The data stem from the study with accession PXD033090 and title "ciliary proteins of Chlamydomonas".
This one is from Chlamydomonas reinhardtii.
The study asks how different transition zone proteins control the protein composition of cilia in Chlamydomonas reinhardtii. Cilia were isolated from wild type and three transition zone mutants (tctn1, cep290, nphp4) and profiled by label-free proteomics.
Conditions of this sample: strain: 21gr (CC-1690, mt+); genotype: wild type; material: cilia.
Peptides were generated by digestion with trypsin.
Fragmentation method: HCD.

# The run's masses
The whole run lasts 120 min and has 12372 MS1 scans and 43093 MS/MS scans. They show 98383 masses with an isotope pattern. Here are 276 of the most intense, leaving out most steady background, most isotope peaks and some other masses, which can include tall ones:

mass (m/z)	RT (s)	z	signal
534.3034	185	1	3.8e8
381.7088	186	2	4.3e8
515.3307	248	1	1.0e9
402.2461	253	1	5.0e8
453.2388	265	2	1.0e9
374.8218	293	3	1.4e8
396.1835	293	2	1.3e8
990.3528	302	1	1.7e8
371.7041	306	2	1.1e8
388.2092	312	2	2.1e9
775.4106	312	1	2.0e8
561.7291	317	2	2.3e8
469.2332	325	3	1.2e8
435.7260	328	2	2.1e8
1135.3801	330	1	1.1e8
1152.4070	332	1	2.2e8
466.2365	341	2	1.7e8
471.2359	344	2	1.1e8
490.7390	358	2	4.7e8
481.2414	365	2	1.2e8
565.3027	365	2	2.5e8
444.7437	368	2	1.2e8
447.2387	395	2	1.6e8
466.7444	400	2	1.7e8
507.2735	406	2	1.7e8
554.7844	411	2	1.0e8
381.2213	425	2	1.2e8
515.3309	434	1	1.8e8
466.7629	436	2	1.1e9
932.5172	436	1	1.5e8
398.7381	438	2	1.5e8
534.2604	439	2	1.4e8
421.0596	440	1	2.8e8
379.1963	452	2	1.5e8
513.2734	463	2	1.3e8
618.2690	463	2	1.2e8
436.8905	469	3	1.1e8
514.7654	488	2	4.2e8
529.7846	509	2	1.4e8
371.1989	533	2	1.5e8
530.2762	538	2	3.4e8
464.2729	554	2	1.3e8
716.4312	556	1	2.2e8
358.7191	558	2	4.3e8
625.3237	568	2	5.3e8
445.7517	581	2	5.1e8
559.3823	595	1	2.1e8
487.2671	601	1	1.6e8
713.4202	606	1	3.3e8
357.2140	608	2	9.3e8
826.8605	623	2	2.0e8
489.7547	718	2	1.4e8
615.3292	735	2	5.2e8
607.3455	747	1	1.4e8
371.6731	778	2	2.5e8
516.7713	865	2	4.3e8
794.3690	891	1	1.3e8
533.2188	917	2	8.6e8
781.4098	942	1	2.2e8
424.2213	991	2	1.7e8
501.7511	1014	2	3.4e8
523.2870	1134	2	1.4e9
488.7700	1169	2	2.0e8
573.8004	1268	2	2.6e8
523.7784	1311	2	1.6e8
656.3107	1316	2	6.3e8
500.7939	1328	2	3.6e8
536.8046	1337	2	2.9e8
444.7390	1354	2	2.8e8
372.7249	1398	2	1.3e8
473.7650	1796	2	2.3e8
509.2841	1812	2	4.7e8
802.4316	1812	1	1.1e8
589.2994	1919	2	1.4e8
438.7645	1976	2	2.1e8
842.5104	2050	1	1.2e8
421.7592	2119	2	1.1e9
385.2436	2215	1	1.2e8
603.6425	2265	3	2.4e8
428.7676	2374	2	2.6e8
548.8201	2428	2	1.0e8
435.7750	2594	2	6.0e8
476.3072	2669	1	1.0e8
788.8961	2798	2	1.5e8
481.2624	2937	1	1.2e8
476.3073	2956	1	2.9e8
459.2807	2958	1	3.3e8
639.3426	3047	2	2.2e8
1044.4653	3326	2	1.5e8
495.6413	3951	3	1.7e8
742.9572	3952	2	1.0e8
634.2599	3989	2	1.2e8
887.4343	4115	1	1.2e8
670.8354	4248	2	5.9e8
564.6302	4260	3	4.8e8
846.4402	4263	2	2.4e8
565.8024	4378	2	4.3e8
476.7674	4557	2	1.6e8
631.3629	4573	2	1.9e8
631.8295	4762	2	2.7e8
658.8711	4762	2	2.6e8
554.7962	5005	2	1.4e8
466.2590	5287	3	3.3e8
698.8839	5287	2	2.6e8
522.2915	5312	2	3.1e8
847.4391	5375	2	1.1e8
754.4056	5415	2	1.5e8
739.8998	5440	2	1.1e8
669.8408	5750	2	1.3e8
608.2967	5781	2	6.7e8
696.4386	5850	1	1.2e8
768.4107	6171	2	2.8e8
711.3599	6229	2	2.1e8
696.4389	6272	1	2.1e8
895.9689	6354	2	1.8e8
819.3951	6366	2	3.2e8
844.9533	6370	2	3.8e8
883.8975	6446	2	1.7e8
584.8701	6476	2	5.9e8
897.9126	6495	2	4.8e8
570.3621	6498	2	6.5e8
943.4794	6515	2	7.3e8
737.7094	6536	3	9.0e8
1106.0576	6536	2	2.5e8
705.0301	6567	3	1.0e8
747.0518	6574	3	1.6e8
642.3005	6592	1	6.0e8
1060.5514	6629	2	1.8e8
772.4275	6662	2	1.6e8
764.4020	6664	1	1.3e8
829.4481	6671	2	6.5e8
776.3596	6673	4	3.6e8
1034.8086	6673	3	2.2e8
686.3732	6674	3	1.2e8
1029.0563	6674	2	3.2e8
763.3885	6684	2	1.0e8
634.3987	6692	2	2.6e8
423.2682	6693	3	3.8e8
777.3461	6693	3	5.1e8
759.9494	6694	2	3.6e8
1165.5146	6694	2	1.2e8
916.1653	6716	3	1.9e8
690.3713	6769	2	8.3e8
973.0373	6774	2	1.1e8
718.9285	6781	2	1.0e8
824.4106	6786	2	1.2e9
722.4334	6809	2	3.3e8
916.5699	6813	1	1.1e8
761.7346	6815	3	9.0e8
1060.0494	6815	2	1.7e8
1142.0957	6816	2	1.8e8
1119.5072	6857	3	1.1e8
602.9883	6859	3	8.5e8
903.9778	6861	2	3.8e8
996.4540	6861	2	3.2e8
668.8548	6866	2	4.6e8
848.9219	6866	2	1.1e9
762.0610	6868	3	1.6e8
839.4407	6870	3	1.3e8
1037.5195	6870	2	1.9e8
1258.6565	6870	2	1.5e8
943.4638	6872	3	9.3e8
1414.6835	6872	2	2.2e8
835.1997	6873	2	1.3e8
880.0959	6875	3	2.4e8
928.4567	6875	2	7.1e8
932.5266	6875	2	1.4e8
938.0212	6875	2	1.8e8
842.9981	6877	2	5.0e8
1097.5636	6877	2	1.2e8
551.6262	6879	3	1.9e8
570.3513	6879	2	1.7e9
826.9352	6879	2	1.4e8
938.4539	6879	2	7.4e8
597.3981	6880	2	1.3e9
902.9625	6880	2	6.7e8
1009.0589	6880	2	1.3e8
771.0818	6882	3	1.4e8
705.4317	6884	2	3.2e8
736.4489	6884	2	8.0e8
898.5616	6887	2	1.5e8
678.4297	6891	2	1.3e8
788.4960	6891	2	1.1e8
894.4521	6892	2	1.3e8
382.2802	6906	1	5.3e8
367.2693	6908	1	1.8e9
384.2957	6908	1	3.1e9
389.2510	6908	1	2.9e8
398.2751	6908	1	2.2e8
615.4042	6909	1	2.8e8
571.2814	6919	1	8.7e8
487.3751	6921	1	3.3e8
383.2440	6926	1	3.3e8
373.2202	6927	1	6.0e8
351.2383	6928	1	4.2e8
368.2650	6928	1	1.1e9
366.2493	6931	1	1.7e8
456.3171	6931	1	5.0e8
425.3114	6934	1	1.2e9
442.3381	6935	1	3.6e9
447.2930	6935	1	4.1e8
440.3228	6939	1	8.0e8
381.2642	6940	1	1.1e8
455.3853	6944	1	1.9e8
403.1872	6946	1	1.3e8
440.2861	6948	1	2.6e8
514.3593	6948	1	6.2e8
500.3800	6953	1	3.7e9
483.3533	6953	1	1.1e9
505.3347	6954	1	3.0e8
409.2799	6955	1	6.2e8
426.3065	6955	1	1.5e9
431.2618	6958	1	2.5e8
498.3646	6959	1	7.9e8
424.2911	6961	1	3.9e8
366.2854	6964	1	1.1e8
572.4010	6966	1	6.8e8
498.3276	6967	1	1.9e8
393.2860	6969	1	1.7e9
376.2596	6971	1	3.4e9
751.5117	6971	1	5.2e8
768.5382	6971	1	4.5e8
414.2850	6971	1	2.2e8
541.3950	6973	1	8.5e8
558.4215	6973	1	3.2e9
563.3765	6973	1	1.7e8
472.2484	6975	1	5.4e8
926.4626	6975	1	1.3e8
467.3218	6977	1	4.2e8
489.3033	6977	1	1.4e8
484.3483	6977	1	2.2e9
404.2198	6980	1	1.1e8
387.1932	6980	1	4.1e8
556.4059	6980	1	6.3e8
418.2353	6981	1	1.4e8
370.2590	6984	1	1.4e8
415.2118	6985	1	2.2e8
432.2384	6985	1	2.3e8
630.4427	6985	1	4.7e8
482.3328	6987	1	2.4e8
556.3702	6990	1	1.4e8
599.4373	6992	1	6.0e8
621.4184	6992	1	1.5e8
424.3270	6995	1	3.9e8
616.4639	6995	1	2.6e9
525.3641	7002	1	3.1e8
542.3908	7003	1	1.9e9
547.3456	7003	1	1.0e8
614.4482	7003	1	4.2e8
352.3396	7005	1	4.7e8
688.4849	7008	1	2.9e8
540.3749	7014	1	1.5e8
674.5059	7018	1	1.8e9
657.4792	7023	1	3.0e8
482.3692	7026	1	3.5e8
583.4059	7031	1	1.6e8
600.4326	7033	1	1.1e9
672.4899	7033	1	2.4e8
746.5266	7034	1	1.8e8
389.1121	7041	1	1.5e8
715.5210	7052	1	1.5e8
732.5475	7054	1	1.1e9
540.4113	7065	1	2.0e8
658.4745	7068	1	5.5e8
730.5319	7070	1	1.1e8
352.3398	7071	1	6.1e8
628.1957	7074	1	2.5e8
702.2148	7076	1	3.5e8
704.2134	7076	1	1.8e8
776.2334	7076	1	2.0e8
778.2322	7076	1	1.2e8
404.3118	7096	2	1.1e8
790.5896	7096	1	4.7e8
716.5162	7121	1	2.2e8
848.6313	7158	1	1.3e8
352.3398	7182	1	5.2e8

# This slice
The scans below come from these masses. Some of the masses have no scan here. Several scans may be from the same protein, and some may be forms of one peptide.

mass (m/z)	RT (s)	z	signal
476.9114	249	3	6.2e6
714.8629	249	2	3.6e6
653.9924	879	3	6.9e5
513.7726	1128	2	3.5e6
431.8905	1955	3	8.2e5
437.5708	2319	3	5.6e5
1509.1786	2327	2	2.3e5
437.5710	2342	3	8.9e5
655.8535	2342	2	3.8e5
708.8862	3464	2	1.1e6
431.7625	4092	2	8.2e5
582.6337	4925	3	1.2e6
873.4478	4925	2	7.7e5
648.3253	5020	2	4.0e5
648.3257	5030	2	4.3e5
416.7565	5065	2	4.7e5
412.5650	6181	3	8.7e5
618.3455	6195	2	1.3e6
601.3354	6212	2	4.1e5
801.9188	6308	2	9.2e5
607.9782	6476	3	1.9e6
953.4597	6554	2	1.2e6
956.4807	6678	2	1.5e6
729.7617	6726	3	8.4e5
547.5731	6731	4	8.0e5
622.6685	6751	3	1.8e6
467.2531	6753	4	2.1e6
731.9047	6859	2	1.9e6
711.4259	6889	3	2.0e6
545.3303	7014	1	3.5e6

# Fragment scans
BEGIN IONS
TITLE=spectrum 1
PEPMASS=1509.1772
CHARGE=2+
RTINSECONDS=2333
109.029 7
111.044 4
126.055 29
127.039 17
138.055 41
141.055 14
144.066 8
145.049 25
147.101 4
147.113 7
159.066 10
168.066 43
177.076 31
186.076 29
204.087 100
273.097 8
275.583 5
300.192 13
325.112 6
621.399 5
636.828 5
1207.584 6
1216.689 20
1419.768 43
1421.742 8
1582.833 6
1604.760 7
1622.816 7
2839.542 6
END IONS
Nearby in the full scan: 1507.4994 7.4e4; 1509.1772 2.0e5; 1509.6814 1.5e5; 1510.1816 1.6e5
Interpretation: none found

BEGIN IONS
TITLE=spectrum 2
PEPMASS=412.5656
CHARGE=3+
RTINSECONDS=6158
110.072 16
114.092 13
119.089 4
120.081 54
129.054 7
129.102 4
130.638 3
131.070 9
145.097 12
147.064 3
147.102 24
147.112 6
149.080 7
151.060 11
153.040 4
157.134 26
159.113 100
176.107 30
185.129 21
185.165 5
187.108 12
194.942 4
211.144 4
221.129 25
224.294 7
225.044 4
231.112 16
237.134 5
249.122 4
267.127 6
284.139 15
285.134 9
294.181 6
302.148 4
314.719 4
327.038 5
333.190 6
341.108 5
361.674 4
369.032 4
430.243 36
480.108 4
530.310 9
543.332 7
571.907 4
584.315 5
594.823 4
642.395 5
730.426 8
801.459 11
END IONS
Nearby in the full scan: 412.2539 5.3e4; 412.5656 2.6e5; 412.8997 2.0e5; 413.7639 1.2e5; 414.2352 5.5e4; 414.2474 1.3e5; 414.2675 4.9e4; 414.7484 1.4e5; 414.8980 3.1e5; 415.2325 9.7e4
Interpretation: SVFTASLVHFK (0.98)
Protein: Uncharacterized protein (CHLRE_08g364000v5, A0A2K3DGQ3)
What each peak is: y1 147.112 | y2 294.181 | y4 530.310 | y6 730.426 | y7 801.459 | b2 187.108 | y1-18 129.102 | a2 159.113 | immonium H 110.072 | immonium F 120.081

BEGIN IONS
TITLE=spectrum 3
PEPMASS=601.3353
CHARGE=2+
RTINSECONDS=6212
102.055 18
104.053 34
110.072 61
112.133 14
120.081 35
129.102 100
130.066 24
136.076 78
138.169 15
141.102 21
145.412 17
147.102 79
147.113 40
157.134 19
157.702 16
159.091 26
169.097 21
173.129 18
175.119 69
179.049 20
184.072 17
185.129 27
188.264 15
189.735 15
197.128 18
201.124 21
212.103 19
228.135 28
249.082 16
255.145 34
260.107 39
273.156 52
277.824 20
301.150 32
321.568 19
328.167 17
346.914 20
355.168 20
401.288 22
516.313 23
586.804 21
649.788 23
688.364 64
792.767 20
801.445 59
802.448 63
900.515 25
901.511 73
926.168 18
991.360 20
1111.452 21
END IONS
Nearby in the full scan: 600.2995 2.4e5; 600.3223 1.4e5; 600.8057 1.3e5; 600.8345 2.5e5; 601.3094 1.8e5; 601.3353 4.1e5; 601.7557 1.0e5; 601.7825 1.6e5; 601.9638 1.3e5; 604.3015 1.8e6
Interpretation: GSGVVLGDDLLR isolated at M+1 (0.99)
Protein: Cyclic nucleotide-binding domain-containing protein (CHLRE_02g093850v5, A0A2K3E1G8)
What each peak is: y1 175.119 | y3 401.288 | y4 516.313 | y6 688.364 | y7 801.445 | y8 900.515 | b4 301.150 | b3-18 184.072 | a4 273.156 | y7 iso1 802.448 | y8 iso1 901.511

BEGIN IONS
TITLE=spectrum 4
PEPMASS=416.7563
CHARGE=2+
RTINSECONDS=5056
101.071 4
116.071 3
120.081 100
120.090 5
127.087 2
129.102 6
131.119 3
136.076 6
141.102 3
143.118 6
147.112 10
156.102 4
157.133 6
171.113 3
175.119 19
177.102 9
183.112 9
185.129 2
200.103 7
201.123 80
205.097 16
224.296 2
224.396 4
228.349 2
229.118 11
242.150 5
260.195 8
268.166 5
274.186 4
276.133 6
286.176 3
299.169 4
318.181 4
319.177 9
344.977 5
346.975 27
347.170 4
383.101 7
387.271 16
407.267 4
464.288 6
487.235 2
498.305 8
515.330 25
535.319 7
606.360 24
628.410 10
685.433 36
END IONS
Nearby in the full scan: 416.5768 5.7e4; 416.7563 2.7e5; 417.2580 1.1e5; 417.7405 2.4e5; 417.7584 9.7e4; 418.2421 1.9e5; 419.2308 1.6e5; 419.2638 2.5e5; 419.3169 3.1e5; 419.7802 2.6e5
Interpretation: FGLQLVR (0.99)
Protein: Cyclic nucleotide-binding domain-containing protein (CHLRE_02g093850v5, A0A2K3E1G8)
What each peak is: y1 175.119 | y2 274.186 | y3 387.271 | y4 515.330 | y5 628.410 | y6 685.433 | b2 205.097 | b3 318.181 | y4-17 498.305 | a2 177.102 | internal GL-28 143.118 | internal GL 171.113 | internal LQ 242.150 | internal GLQ 299.169 | immonium Q 101.071 | immonium F 120.081
Looks chimeric with: DLAAGFLK [z=2] - y1 147.112 | b2 229.118 | y2 260.195 | y3 407.267 | y4 464.288 | y5 535.319 | y6 606.360

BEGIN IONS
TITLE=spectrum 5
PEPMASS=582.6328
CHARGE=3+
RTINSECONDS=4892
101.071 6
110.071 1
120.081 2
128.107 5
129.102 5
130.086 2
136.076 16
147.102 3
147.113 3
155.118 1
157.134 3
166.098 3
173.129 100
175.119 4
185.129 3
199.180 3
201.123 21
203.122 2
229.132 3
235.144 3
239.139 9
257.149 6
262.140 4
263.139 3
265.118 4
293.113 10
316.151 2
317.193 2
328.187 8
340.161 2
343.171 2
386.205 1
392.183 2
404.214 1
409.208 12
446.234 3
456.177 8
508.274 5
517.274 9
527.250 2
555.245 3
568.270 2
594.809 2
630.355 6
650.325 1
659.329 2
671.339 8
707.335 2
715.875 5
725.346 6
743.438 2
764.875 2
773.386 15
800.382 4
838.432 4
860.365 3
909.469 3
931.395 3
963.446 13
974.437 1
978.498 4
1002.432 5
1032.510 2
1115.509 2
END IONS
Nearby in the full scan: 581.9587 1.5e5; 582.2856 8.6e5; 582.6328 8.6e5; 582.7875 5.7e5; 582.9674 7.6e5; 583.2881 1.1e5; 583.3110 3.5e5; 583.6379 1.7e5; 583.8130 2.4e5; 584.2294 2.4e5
Interpretation: MREEGEAGAALLAEAAR isolated at M+1 (0.90)
Protein: Uncharacterized protein (CHLRE_08g364000v5, A0A2K3DGQ3)
What each peak is: y1 175.119 | y3 317.193 | y4 446.234 | y5 517.274 | y6 630.355 | y7 743.438 | b8 860.365 | b9 931.395 | b10 1002.432 | b11 1115.509 | b13(2+) 650.325 | y2-17 229.132 | a10 974.437

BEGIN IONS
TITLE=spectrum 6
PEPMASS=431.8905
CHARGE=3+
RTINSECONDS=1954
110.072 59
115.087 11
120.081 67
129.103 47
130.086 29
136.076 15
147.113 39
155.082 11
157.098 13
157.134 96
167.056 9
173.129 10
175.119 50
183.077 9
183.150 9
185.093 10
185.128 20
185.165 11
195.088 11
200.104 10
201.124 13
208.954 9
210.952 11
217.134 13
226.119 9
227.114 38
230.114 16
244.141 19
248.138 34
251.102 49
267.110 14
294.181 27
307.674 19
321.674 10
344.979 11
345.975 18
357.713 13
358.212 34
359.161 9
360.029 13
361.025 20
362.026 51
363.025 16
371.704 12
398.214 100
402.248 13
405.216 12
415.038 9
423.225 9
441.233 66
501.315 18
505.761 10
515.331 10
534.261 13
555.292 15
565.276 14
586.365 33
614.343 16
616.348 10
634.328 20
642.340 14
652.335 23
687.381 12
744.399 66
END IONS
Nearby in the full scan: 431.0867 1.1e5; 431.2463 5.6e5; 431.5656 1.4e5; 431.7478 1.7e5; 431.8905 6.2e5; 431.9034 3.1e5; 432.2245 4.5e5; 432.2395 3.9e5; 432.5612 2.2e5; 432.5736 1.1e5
Interpretation: SRPGPFTQEFK (0.99)
Protein: Uncharacterized protein (CHLRE_08g364000v5, A0A2K3DGQ3)
What each peak is: y1 147.113 | y2 294.181 | y3 423.225 | y5 652.335 | b2 244.141 | b4 398.214 | b5(2+) 248.138 | b6 642.340 | b6(2+) 321.674 | y1-18 129.103 | y1-17 130.086 | y3-18 405.216 | y4-17 534.261 | y5-18 634.328 | b2-17 227.114 | b10-18(2+) 565.276 | a6 614.343 | immonium F 120.081
Looks chimeric with: ALVEHGADVNLR [z=3] - y1 175.119 | b2 185.128 | y3 402.248 | y4 501.315 | y6 687.381 | y7 744.399

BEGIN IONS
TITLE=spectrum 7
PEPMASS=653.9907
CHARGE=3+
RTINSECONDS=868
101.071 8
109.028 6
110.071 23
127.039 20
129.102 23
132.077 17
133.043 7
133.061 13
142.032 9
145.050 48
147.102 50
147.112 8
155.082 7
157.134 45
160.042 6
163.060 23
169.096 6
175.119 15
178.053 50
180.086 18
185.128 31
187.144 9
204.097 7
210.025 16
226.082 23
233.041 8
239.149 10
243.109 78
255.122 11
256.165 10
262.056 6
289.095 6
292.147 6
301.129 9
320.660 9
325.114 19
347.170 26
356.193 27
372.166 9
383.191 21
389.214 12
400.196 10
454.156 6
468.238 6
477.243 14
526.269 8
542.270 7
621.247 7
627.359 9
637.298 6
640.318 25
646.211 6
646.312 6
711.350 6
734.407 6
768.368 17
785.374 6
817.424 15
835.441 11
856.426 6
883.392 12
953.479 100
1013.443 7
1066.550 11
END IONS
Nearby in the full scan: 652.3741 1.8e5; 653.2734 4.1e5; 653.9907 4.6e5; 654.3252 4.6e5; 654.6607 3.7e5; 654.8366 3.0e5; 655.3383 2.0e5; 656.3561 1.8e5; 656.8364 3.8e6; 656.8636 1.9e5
Interpretation: ALAAQHAATLEDGAGGHGAGGK (0.90)
Protein: Cyclic nucleotide-binding domain-containing protein (CHLRE_02g093850v5, A0A2K3E1G8)
What each peak is: y1 147.112 | y5 389.214 | y6 526.269 | y7(2+) 292.147 | y8 640.318 | y8(2+) 320.660 | y9 711.350 | y10 768.368 | y11 883.392 | b2 185.128 | b3 256.165 | b9 835.441 | y1-18 129.102 | y6-17(2+) 255.122 | b9-18 817.424 | a2 157.134 | internal GAGG 243.109 | immonium Q 101.071 | immonium H 110.071

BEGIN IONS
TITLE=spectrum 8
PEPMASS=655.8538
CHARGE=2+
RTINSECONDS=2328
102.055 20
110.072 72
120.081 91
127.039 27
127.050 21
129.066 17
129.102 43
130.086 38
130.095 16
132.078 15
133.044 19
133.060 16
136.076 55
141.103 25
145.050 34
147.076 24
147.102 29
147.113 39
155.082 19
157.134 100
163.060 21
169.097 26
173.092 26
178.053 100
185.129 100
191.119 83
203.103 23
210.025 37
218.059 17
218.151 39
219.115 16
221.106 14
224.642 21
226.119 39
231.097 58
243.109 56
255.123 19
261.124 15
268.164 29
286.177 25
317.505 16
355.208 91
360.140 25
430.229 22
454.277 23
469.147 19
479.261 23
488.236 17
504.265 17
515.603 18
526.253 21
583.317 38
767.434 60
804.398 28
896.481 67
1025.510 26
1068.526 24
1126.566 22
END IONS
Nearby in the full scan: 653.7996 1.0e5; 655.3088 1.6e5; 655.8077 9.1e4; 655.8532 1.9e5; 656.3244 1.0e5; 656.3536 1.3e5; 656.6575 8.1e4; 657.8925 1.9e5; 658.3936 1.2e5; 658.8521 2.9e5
Interpretation: LATEELAEVHAK (0.99)
Protein: Uncharacterized protein (CHLRE_08g364000v5, A0A2K3DGQ3)
What each peak is: y1 147.113 | y2 218.151 | y3 355.208 | y4 454.277 | y5 583.317 | y7 767.434 | y8 896.481 | y9 1025.510 | y10 1126.566 | b2 185.129 | b3 286.177 | y1-18 129.102 | y1-17 130.086 | y9-18(2+) 504.265 | b3-18 268.164 | b5-18 526.253 | a2 157.134 | internal TEE 360.140 | immonium E 102.055 | immonium H 110.072

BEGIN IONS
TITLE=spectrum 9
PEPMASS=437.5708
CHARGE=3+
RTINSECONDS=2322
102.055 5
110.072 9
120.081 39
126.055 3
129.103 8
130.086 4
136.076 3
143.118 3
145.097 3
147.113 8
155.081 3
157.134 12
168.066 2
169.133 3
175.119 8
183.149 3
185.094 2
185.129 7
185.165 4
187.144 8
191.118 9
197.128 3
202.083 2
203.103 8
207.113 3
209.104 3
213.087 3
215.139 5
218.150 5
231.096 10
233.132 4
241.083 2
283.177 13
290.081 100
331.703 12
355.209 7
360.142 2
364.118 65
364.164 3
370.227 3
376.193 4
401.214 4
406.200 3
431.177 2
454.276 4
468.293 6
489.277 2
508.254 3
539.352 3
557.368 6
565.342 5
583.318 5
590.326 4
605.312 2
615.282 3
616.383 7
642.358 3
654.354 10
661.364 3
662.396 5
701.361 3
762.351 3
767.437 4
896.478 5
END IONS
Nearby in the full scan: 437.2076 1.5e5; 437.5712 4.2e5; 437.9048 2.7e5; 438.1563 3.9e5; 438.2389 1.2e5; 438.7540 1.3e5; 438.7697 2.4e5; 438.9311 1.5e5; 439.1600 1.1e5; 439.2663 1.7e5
The same neutral mass as scan 8, in a different charge state and at about the same time. The peaks in common include scan 8's b2, y1, y2, y3, y4, y5, y7 and y8.
Interpretation: LATEELAEVHAK (0.99)
Protein: Uncharacterized protein (CHLRE_08g364000v5, A0A2K3DGQ3)
What each peak is: y1 147.113 | y2 218.150 | y3 355.209 | y4 454.276 | y5 583.318 | y6 654.354 | y7 767.437 | y8 896.478 | y10(3+) 376.193 | b2 185.129 | y1-18 129.103 | y1-17 130.086 | a2 157.134 | immonium E 102.055 | immonium H 110.072

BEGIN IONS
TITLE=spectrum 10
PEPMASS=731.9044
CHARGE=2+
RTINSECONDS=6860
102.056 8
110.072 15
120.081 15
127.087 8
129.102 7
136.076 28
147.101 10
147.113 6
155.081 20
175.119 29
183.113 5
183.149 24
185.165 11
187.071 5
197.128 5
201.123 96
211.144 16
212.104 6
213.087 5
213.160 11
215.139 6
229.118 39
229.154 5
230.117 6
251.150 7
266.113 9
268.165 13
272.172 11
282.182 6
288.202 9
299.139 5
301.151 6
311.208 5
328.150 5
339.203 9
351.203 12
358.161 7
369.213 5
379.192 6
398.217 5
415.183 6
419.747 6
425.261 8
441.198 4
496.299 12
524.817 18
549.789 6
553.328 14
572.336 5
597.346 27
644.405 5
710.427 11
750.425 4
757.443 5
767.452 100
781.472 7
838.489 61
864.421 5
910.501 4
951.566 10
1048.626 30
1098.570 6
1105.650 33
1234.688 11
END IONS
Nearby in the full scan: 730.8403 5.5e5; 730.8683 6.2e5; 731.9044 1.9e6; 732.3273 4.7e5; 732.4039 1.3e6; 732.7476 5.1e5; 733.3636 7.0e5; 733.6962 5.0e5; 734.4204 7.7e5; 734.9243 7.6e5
Interpretation: DLEGPLAGLTAHLR (0.99)
Protein: Uncharacterized protein (CHLRE_08g364000v5, A0A2K3DGQ3)
What each peak is: y1 175.119 | y2 288.202 | y3 425.261 | y4 496.299 | y5 597.346 | y6 710.427 | y7 767.452 | y8 838.489 | y8(2+) 419.747 | y9 951.566 | y10 1048.626 | y10(2+) 524.817 | y11 1105.650 | y11(2+) 553.328 | y12 1234.688 | b2 229.118 | b3 358.161 | b4 415.183 | y7-17 750.425 | a2 201.123 | internal GP-28 127.087 | internal GP 155.081 | internal PL-28 183.149 | internal EG 187.071 | internal LT-18 197.128 | internal PL 211.144 | internal LT 215.139 | internal HL 251.150 | internal GPL 268.165 | internal PLA 282.182 | internal GPLA 339.203 | immonium E 102.056 | immonium H 110.072

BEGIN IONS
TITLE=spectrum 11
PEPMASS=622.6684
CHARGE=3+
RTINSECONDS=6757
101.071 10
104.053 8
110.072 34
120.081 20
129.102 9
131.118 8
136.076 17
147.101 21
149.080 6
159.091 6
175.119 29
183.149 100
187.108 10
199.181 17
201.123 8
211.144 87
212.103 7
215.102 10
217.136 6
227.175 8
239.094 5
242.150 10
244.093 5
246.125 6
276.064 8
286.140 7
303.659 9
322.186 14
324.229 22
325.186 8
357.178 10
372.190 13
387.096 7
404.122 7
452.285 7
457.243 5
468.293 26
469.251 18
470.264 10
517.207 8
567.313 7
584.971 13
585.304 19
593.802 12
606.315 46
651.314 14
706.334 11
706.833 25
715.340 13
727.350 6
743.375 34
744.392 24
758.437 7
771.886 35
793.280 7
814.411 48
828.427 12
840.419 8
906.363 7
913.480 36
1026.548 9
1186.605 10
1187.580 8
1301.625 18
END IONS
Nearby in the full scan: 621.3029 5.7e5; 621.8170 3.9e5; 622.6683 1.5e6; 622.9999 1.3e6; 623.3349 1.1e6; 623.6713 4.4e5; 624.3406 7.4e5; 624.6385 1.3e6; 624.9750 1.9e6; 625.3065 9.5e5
Interpretation: LPLLQDC[+57.0215]IVAHHFFR (0.99)
Protein: Uncharacterized protein (CHLRE_08g364000v5, A0A2K3DGQ3)
What each peak is: y1 175.119 | y2 322.186 | y3 469.251 | y4 606.315 | y4(2+) 303.659 | y5 743.375 | y5(2+) 372.190 | y6 814.411 | y7 913.480 | y7(2+) 457.243 | y9 1186.605 | y9(2+) 593.802 | y10 1301.625 | y10(2+) 651.314 | y11(2+) 715.340 | y12(2+) 771.886 | y13(2+) 828.427 | y14(3+) 584.971 | b2 211.144 | b3 324.229 | b7 840.419 | y11-18(2+) 706.334 | y11-17(2+) 706.833 | a2 183.149 | internal LL-28 199.181 | internal LL 227.175 | internal LQ 242.150 | internal QD 244.093 | internal DC[+57.0215] 276.064 | internal LQD 357.178 | internal QDC[+57.0215] 404.122 | internal PLLQ 452.285 | internal LLQD 470.264 | internal LQDC[+57.0215] 517.207 | internal PLLQD 567.313 | immonium Q 101.071 | immonium H 110.072 | immonium F 120.081 | y14(3+) iso1 585.304

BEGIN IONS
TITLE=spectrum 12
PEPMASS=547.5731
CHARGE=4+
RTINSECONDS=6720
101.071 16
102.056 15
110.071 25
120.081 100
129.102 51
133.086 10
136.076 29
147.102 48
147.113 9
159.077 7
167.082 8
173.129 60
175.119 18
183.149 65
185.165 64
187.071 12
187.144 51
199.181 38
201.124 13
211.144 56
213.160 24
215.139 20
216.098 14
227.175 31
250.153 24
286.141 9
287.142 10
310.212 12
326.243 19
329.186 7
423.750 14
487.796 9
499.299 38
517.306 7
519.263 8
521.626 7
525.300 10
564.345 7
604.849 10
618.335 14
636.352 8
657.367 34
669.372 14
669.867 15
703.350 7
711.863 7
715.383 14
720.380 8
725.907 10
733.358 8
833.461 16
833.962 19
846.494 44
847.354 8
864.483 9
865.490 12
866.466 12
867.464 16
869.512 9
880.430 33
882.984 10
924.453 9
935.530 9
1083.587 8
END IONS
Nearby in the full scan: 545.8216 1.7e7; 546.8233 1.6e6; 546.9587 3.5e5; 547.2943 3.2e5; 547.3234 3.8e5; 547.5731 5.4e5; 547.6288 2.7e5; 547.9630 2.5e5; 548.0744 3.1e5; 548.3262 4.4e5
Interpretation: LVPLVSQIEAYKPLHPQVR (0.99)
Protein: Cyclic nucleotide-binding domain-containing protein (CHLRE_02g093850v5, A0A2K3E1G8)
What each peak is: y1 175.119 | y4 499.299 | y4(2+) 250.153 | y5 636.352 | y7 846.494 | y7(2+) 423.750 | y8(2+) 487.796 | y10(2+) 604.849 | y11(2+) 669.372 | y12(2+) 725.907 | y14(2+) 833.461 | y15(2+) 882.984 | b2 213.160 | b3 310.212 | a2 185.165 | internal PLVSQ 525.300 | immonium Q 101.071 | immonium E 102.056 | immonium H 110.071 | immonium Y 136.076 | y14(2+) iso1 833.962

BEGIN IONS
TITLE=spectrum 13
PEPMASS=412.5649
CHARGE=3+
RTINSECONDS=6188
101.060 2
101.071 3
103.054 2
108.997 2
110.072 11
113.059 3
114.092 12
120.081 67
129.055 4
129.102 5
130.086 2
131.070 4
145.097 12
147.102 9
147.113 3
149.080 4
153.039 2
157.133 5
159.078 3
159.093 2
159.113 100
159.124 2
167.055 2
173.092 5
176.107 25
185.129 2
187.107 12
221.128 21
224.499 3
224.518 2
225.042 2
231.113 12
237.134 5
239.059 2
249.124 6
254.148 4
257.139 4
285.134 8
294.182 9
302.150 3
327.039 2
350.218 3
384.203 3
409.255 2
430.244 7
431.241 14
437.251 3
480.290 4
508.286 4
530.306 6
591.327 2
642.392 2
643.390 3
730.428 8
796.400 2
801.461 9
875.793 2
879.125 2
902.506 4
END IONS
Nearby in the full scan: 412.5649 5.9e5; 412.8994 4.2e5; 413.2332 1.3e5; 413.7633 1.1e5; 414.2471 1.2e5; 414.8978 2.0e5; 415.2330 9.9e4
Same precursor as scan 2. Recurring here: that scan's b2, y1, y2, y4, y6 and y7.
Interpretation: SVFTASLVHFK (0.99)
Protein: Uncharacterized protein (CHLRE_08g364000v5, A0A2K3DGQ3)
What each peak is: y1 147.113 | y2 294.182 | y3 431.241 | y4 530.306 | y5 643.390 | y6 730.428 | y7 801.461 | y8 902.506 | b2 187.107 | y1-18 129.102 | y1-17 130.086 | a2 159.113 | internal TA-28 145.097 | internal AS 159.078 | internal TA 173.092 | internal FT-28 221.128 | internal FT-18 231.113 | internal VH 237.134 | internal FT 249.124 | internal HF-28 257.139 | internal HF 285.134 | internal LVH 350.218 | internal VHF 384.203 | internal SLVH 437.251 | immonium H 110.072 | immonium F 120.081

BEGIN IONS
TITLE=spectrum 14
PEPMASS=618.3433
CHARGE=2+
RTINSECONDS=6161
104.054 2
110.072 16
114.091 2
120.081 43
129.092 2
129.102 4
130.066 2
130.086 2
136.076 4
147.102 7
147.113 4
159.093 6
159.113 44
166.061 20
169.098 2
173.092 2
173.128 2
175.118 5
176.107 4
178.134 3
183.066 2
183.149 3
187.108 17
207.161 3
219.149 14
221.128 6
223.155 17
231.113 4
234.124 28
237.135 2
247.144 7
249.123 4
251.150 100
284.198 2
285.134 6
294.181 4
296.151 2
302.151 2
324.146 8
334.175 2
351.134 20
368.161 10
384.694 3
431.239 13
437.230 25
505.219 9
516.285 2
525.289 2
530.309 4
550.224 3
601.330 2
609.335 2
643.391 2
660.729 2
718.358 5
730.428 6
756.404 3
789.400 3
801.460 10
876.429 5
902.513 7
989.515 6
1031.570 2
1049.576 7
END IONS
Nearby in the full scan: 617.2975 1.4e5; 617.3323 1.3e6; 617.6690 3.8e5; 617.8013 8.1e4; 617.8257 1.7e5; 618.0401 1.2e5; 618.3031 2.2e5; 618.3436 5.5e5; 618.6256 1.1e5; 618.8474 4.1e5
Same neutral mass as scan 13, in a different charge state and at about the same time. Recurring here: that scan's y1, y2, y3, y4, y5, y6, y7 and y8.
Interpretation: SVFTASLVHFK (0.99)
Protein: Uncharacterized protein (CHLRE_08g364000v5, A0A2K3DGQ3)
What each peak is: y1 147.113 | y2 294.181 | y3 431.239 | y4 530.309 | y5 643.391 | y6 730.428 | y7 801.460 | y8 902.513 | y9 1049.576 | y9(2+) 525.289 | b2 187.108 | b3 334.175 | y1-18 129.102 | y1-17 130.086 | y9-18 1031.570 | y9-18(2+) 516.285 | b2-18 169.098 | a2 159.113 | precursor-18(2+) 609.335 | immonium H 110.072 | immonium F 120.081

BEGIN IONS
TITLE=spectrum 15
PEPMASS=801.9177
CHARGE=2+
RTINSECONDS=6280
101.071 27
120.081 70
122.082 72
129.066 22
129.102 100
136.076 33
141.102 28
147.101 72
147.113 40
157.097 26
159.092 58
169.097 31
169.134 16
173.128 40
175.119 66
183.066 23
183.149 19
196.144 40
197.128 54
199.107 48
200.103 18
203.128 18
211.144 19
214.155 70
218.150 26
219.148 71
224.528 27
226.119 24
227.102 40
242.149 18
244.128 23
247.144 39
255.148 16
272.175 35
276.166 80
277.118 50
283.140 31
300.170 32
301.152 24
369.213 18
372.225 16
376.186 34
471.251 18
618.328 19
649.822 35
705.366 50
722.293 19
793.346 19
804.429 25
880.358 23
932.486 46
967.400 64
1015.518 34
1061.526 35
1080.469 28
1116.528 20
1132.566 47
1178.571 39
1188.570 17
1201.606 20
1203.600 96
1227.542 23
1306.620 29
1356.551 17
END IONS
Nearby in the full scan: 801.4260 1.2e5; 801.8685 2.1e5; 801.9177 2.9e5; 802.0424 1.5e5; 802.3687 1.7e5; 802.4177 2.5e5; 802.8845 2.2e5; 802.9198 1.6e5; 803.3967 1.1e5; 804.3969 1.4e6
Interpretation: GVSGVAAEQVSGSLWR (0.99)
Protein: Cyclic nucleotide-binding domain-containing protein (CHLRE_02g093850v5, A0A2K3E1G8)
What each peak is: y1 175.119 | y5 618.328 | y6 705.366 | y7 804.429 | y8 932.486 | y9 1061.526 | y10 1132.566 | y11 1203.600 | b2 157.097 | b3 244.128 | b4 301.152 | b6 471.251 | b3-18 226.119 | b4-18 283.140 | a2 129.102 | internal VAA 242.149 | immonium Q 101.071 | immonium W 159.092
Looks chimeric with: VFEFLSSASDEDTR [z=2] - b2 247.144 | y2 276.166 | b3 376.186 | y6 722.293 | y8 880.358 | y10 1080.469 | y11 1227.542

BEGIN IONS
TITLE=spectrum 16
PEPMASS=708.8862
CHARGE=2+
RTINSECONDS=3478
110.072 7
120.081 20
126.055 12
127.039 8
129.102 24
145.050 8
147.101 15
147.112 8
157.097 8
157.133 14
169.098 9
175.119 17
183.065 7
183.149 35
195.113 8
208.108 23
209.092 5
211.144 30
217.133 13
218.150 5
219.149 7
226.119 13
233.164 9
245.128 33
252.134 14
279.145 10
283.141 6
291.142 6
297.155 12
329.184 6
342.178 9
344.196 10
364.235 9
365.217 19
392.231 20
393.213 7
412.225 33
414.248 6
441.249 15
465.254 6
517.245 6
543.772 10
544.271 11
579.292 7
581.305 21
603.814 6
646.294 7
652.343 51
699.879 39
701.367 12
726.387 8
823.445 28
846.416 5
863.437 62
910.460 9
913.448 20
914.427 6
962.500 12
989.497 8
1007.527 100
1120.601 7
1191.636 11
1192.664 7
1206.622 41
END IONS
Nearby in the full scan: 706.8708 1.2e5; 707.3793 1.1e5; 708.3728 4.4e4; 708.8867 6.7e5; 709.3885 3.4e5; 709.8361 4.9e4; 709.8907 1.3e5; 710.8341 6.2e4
Interpretation: QPALPSPPSQPAAR (0.99)
Protein: Uncharacterized protein (CHLRE_08g364000v5, A0A2K3DGQ3)
What each peak is: y1 175.119 | y4 414.248 | y7 726.387 | y8 823.445 | y8(2+) 412.225 | y9 910.460 | y10 1007.527 | y11 1120.601 | y12 1191.636 | b2 226.119 | b3 297.155 | b2-18 208.108 | b2-17 209.092 | b3-18 279.145 | b4-18 392.231 | b4-17 393.213 | precursor-18(2+) 699.879

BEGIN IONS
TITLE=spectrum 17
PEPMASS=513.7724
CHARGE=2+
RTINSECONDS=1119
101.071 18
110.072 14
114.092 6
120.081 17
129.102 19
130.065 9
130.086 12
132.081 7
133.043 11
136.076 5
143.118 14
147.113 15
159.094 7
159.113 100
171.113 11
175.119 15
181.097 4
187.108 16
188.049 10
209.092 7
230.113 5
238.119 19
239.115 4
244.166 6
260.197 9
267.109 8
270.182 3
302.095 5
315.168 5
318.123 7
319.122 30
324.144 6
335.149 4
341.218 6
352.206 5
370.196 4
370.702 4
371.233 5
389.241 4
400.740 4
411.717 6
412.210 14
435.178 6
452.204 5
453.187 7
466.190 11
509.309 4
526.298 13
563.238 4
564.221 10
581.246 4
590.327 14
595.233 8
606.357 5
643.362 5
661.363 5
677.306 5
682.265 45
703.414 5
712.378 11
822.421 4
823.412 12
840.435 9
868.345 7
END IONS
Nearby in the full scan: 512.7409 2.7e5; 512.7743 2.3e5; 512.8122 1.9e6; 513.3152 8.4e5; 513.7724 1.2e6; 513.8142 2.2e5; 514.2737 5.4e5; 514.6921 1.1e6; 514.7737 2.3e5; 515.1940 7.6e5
Interpretation: SVQWHELK (0.99)
Protein: Uncharacterized protein (CHLRE_08g364000v5, A0A2K3DGQ3)
What each peak is: y1 147.113 | y2 260.197 | y3 389.241 | y4 526.298 | y5 712.378 | y6 840.435 | b2 187.108 | b3 315.168 | y1-18 129.102 | y1-17 130.086 | y3-18 371.233 | y6-18 822.421 | y6-17 823.412 | y6-18(2+) 411.717 | y6-17(2+) 412.210 | a2 159.113 | internal WHE-18 435.178 | internal QWH 452.204 | internal WHE 453.187 | internal QWHE 581.246 | immonium Q 101.071 | immonium H 110.072 | immonium W 159.094
Looks chimeric with: C[+57.0215]WSEMC[+57.0215]R [z=2] - y1 175.119 | y2 335.149 | y3 466.190 | y4 595.233 | y5 682.265 | y6 868.345

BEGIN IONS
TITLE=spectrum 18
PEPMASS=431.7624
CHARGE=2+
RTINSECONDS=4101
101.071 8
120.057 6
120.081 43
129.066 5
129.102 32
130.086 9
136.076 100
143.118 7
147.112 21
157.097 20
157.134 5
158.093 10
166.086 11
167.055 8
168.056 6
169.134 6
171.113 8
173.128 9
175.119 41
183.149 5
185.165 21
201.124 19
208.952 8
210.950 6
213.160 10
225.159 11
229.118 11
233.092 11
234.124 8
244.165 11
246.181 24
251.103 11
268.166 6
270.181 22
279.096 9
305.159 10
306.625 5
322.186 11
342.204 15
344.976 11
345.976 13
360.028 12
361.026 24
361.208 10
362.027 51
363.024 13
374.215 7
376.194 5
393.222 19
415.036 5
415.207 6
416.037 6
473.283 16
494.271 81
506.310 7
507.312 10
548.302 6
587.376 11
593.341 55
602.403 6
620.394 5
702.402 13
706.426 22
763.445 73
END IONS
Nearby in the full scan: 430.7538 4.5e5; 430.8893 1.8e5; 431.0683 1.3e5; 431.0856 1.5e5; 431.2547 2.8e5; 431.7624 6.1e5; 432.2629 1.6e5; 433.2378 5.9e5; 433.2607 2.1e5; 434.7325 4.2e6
Interpretation: VGLVTAFR (0.99)
Protein: Cyclic nucleotide-binding domain-containing protein (CHLRE_02g093850v5, A0A2K3E1G8)
What each peak is: y1 175.119 | y2 322.186 | y3 393.222 | y4 494.271 | y5 593.341 | y6 706.426 | y7 763.445 | b2 157.097 | b3 270.181 | y1-17 158.093 | y2-17 305.159 | y3-17 376.194 | a2 129.102 | internal GL-28 143.118 | internal GL 171.113 | internal VT-28 173.128 | internal LV-28 185.165 | internal VT 201.124 | internal LV 213.160 | immonium F 120.081

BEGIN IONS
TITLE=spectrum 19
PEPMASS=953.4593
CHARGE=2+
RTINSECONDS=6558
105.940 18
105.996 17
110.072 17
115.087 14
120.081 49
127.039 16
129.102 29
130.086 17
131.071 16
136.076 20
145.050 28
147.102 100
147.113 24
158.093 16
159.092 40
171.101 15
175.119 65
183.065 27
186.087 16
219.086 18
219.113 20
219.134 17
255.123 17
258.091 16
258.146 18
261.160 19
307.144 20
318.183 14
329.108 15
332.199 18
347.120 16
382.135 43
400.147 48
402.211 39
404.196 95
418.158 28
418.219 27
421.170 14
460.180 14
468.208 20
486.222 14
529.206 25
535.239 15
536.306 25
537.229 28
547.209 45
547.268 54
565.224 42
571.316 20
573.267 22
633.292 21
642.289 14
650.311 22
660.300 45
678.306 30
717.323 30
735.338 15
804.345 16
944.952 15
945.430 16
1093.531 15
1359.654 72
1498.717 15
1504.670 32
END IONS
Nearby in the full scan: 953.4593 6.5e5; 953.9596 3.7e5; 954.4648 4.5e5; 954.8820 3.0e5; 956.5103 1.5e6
Interpretation: STGRPEVQELFDEGWR (0.60)
Protein: Uncharacterized protein (CHLRE_08g364000v5, A0A2K3DGQ3), if the peptide is right
What each peak is: y1 175.119 | y3 418.219 | y4 547.268 | b4 402.211 | b12 1359.654 | y1-17 158.093 | precursor-17(2+) 944.952 | internal EVQE 486.222 | immonium F 120.081 | immonium W 159.092

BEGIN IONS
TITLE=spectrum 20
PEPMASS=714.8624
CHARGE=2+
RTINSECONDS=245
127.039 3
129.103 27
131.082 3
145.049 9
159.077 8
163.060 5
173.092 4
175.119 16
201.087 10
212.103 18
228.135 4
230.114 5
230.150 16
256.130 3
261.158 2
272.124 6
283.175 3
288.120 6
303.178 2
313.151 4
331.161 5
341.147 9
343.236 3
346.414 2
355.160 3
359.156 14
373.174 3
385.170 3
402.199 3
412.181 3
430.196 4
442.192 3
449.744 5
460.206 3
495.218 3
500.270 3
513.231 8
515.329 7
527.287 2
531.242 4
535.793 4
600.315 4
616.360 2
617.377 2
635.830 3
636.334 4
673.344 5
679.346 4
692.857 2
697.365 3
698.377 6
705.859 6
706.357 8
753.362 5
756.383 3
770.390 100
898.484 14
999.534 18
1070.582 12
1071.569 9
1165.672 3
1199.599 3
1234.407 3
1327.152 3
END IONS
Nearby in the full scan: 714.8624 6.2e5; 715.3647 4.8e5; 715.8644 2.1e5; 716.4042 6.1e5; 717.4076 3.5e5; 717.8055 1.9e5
Interpretation: ASAEATKPNQQQR (0.99)
Protein: Uncharacterized protein (CHLRE_08g364000v5, A0A2K3DGQ3)
What each peak is: y1 175.119 | y2 303.178 | y5 673.344 | y6 770.390 | y7 898.484 | y7(2+) 449.744 | y8 999.534 | y8(2+) 500.270 | y9 1070.582 | y9(2+) 535.793 | y10 1199.599 | y10(2+) 600.315 | y11(2+) 635.830 | y12(2+) 679.346 | b2 159.077 | b3 230.114 | b4 359.156 | b5 430.196 | b6 531.242 | b8 756.383 | y6-17 753.362 | b3-18 212.103 | b4-18 341.147 | b5-18 412.181 | b6-18 513.231 | a2 131.082 | a4 331.161 | a5 402.199 | precursor-18(2+) 705.859 | precursor-17(2+) 706.357 | internal AT 173.092 | internal AE 201.087 | internal TK 230.150 | internal AEA 272.124 | internal SAE 288.120 | internal AEAT 373.174 | y11(2+) iso1 636.334

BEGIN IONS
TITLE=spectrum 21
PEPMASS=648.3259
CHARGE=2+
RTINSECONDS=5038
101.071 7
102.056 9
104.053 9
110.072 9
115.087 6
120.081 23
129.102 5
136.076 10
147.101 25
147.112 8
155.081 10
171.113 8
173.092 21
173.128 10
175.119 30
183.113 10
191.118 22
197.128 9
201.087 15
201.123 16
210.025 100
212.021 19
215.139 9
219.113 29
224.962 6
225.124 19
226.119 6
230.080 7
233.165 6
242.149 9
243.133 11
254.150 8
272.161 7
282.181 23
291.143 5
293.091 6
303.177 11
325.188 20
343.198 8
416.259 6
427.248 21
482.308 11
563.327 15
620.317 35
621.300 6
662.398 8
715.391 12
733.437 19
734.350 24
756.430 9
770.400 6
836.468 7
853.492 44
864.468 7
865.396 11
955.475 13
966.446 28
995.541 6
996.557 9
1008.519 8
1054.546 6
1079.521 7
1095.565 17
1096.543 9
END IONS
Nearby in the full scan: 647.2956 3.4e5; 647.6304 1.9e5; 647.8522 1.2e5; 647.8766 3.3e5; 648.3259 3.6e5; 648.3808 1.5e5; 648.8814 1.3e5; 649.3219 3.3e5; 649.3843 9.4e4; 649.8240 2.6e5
Interpretation: AESGSMAVFLQR (0.99)
Protein: Cyclic nucleotide-binding domain-containing protein (CHLRE_02g093850v5, A0A2K3E1G8)
What each peak is: y1 175.119 | y2 303.177 | y3 416.259 | y4 563.327 | y5 662.398 | y6 733.437 | y7 864.468 | y9 1008.519 | y10 1095.565 | b2 201.087 | a2 173.092 | immonium Q 101.071 | immonium E 102.056 | immonium M 104.053 | immonium F 120.081

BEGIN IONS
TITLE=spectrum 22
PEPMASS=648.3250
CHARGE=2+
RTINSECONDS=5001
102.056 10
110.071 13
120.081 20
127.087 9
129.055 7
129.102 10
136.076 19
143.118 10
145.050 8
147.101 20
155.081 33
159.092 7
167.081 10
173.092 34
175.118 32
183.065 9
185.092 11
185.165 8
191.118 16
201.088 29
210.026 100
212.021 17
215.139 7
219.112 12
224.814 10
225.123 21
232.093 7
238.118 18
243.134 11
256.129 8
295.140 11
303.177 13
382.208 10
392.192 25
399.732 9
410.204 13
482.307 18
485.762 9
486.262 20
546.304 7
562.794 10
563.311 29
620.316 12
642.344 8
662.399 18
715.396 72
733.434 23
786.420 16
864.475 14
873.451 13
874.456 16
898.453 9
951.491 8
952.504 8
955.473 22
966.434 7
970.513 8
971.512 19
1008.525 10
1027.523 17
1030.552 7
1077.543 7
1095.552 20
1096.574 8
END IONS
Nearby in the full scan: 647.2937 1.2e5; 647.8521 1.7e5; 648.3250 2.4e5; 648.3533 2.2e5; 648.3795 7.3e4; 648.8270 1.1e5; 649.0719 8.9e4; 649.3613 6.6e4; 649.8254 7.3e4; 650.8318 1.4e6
The same precursor as scan 21. The peaks in common include that scan's b2, y1, y2, y5, y6, y7, y9 and y10.
Interpretation: AESGSMAVFLQR (0.99)
Protein: Cyclic nucleotide-binding domain-containing protein (CHLRE_02g093850v5, A0A2K3E1G8)
What each peak is: y1 175.118 | y2 303.177 | y5 662.399 | y6 733.434 | y7 864.475 | y9 1008.525 | y10 1095.552 | b2 201.088 | y4-17 546.304 | y10-18 1077.543 | a2 173.092 | internal SGS 232.093 | immonium E 102.056 | immonium F 120.081

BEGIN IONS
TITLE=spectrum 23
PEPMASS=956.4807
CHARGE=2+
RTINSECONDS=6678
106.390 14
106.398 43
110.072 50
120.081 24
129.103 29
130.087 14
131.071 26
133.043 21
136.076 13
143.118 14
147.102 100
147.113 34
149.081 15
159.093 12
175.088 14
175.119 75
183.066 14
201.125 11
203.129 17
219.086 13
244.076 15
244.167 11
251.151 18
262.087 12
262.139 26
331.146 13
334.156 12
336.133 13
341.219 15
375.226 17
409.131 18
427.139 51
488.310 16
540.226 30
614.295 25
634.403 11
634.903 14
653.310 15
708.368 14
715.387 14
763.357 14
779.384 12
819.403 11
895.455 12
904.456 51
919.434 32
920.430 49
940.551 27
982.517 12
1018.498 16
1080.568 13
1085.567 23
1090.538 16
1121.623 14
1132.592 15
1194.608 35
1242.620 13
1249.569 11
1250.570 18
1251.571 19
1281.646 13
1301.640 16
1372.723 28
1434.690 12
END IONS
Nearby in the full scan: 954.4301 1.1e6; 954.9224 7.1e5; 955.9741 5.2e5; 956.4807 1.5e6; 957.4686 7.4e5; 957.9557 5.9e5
Interpretation: EC[+57.0215]HLLQLQDTADILDK (0.99)
Protein: Uncharacterized protein (CHLRE_08g364000v5, A0A2K3DGQ3)
What each peak is: y1 147.113 | y2 262.139 | y3 375.226 | y4 488.310 | y9 1018.498 | y12 1372.723 | b3 427.139 | b4 540.226 | b5 653.310 | y1-18 129.103 | y1-17 130.087 | y11-17 1242.620 | b3-18 409.131 | b6-18 763.357 | a2 262.087 | immonium H 110.072 | immonium C(cam) 133.043

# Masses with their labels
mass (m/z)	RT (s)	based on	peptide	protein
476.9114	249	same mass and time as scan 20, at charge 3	ASAEATKPNQQQR	Uncharacterized protein (A0A2K3DGQ3)
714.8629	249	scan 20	ASAEATKPNQQQR	Uncharacterized protein (A0A2K3DGQ3)
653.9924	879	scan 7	ALAAQHAATLEDGAGGHGAGGK	Cyclic nucleotide-binding domain-containing protein (A0A2K3E1G8)
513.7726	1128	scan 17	SVQWHELK	Uncharacterized protein (A0A2K3DGQ3)
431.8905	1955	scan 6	SRPGPFTQEFK	Uncharacterized protein (A0A2K3DGQ3)
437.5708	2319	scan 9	LATEELAEVHAK	Uncharacterized protein (A0A2K3DGQ3)
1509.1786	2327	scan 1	unassigned	-
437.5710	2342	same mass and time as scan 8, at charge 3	LATEELAEVHAK	Uncharacterized protein (A0A2K3DGQ3)
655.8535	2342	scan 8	LATEELAEVHAK	Uncharacterized protein (A0A2K3DGQ3)
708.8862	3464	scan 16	QPALPSPPSQPAAR	Uncharacterized protein (A0A2K3DGQ3)
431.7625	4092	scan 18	VGLVTAFR	Cyclic nucleotide-binding domain-containing protein (A0A2K3E1G8)
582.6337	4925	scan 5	MREEGEAGAALLAEAAR isolated at M+1	Uncharacterized protein (A0A2K3DGQ3)
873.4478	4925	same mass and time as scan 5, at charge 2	MREEGEAGAALLAEAAR isolated at M+1	Uncharacterized protein (A0A2K3DGQ3)
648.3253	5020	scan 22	AESGSMAVFLQR	Cyclic nucleotide-binding domain-containing protein (A0A2K3E1G8)
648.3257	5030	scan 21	AESGSMAVFLQR	Cyclic nucleotide-binding domain-containing protein (A0A2K3E1G8)
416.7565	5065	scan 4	FGLQLVR	Cyclic nucleotide-binding domain-containing protein (A0A2K3E1G8)
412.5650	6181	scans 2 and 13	SVFTASLVHFK	Uncharacterized protein (A0A2K3DGQ3)
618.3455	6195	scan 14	SVFTASLVHFK	Uncharacterized protein (A0A2K3DGQ3)
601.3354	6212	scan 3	GSGVVLGDDLLR isolated at M+1	Cyclic nucleotide-binding domain-containing protein (A0A2K3E1G8)
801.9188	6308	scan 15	GVSGVAAEQVSGSLWR	Cyclic nucleotide-binding domain-containing protein (A0A2K3E1G8)
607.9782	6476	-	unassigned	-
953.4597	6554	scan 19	STGRPEVQELFDEGWR (uncertain)	Uncharacterized protein (A0A2K3DGQ3), if the peptide is right
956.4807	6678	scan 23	EC[+57.0215]HLLQLQDTADILDK	Uncharacterized protein (A0A2K3DGQ3)
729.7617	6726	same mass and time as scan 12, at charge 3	LVPLVSQIEAYKPLHPQVR	Cyclic nucleotide-binding domain-containing protein (A0A2K3E1G8)
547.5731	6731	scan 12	LVPLVSQIEAYKPLHPQVR	Cyclic nucleotide-binding domain-containing protein (A0A2K3E1G8)
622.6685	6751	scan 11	LPLLQDC[+57.0215]IVAHHFFR	Uncharacterized protein (A0A2K3DGQ3)
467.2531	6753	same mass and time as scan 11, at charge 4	LPLLQDC[+57.0215]IVAHHFFR	Uncharacterized protein (A0A2K3DGQ3)
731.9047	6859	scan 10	DLEGPLAGLTAHLR	Uncharacterized protein (A0A2K3DGQ3)
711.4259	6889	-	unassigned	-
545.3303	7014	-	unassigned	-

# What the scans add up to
- Scans 2, 5, 6, 8, 9, 10, 11, 13, 14, 16, 17, 20 and 23: 10 peptides of Uncharacterized protein (CHLRE_08g364000v5, A0A2K3DGQ3). These scans cover residues 14-26, 47-62, 154-164, 230-246, 351-364, 387-398, 552-559, 679-692 and 840-865 of its 2032 residues. Scan 19 may belong here too.
- Scans 3, 4, 7, 12, 15, 18, 21 and 22: 7 peptides of Cyclic nucleotide-binding domain-containing protein (CHLRE_02g093850v5, A0A2K3E1G8). These scans cover residues 70-88, 217-232, 252-273, 543-554, 614-621, 786-797 and 891-897 of its 2431 residues.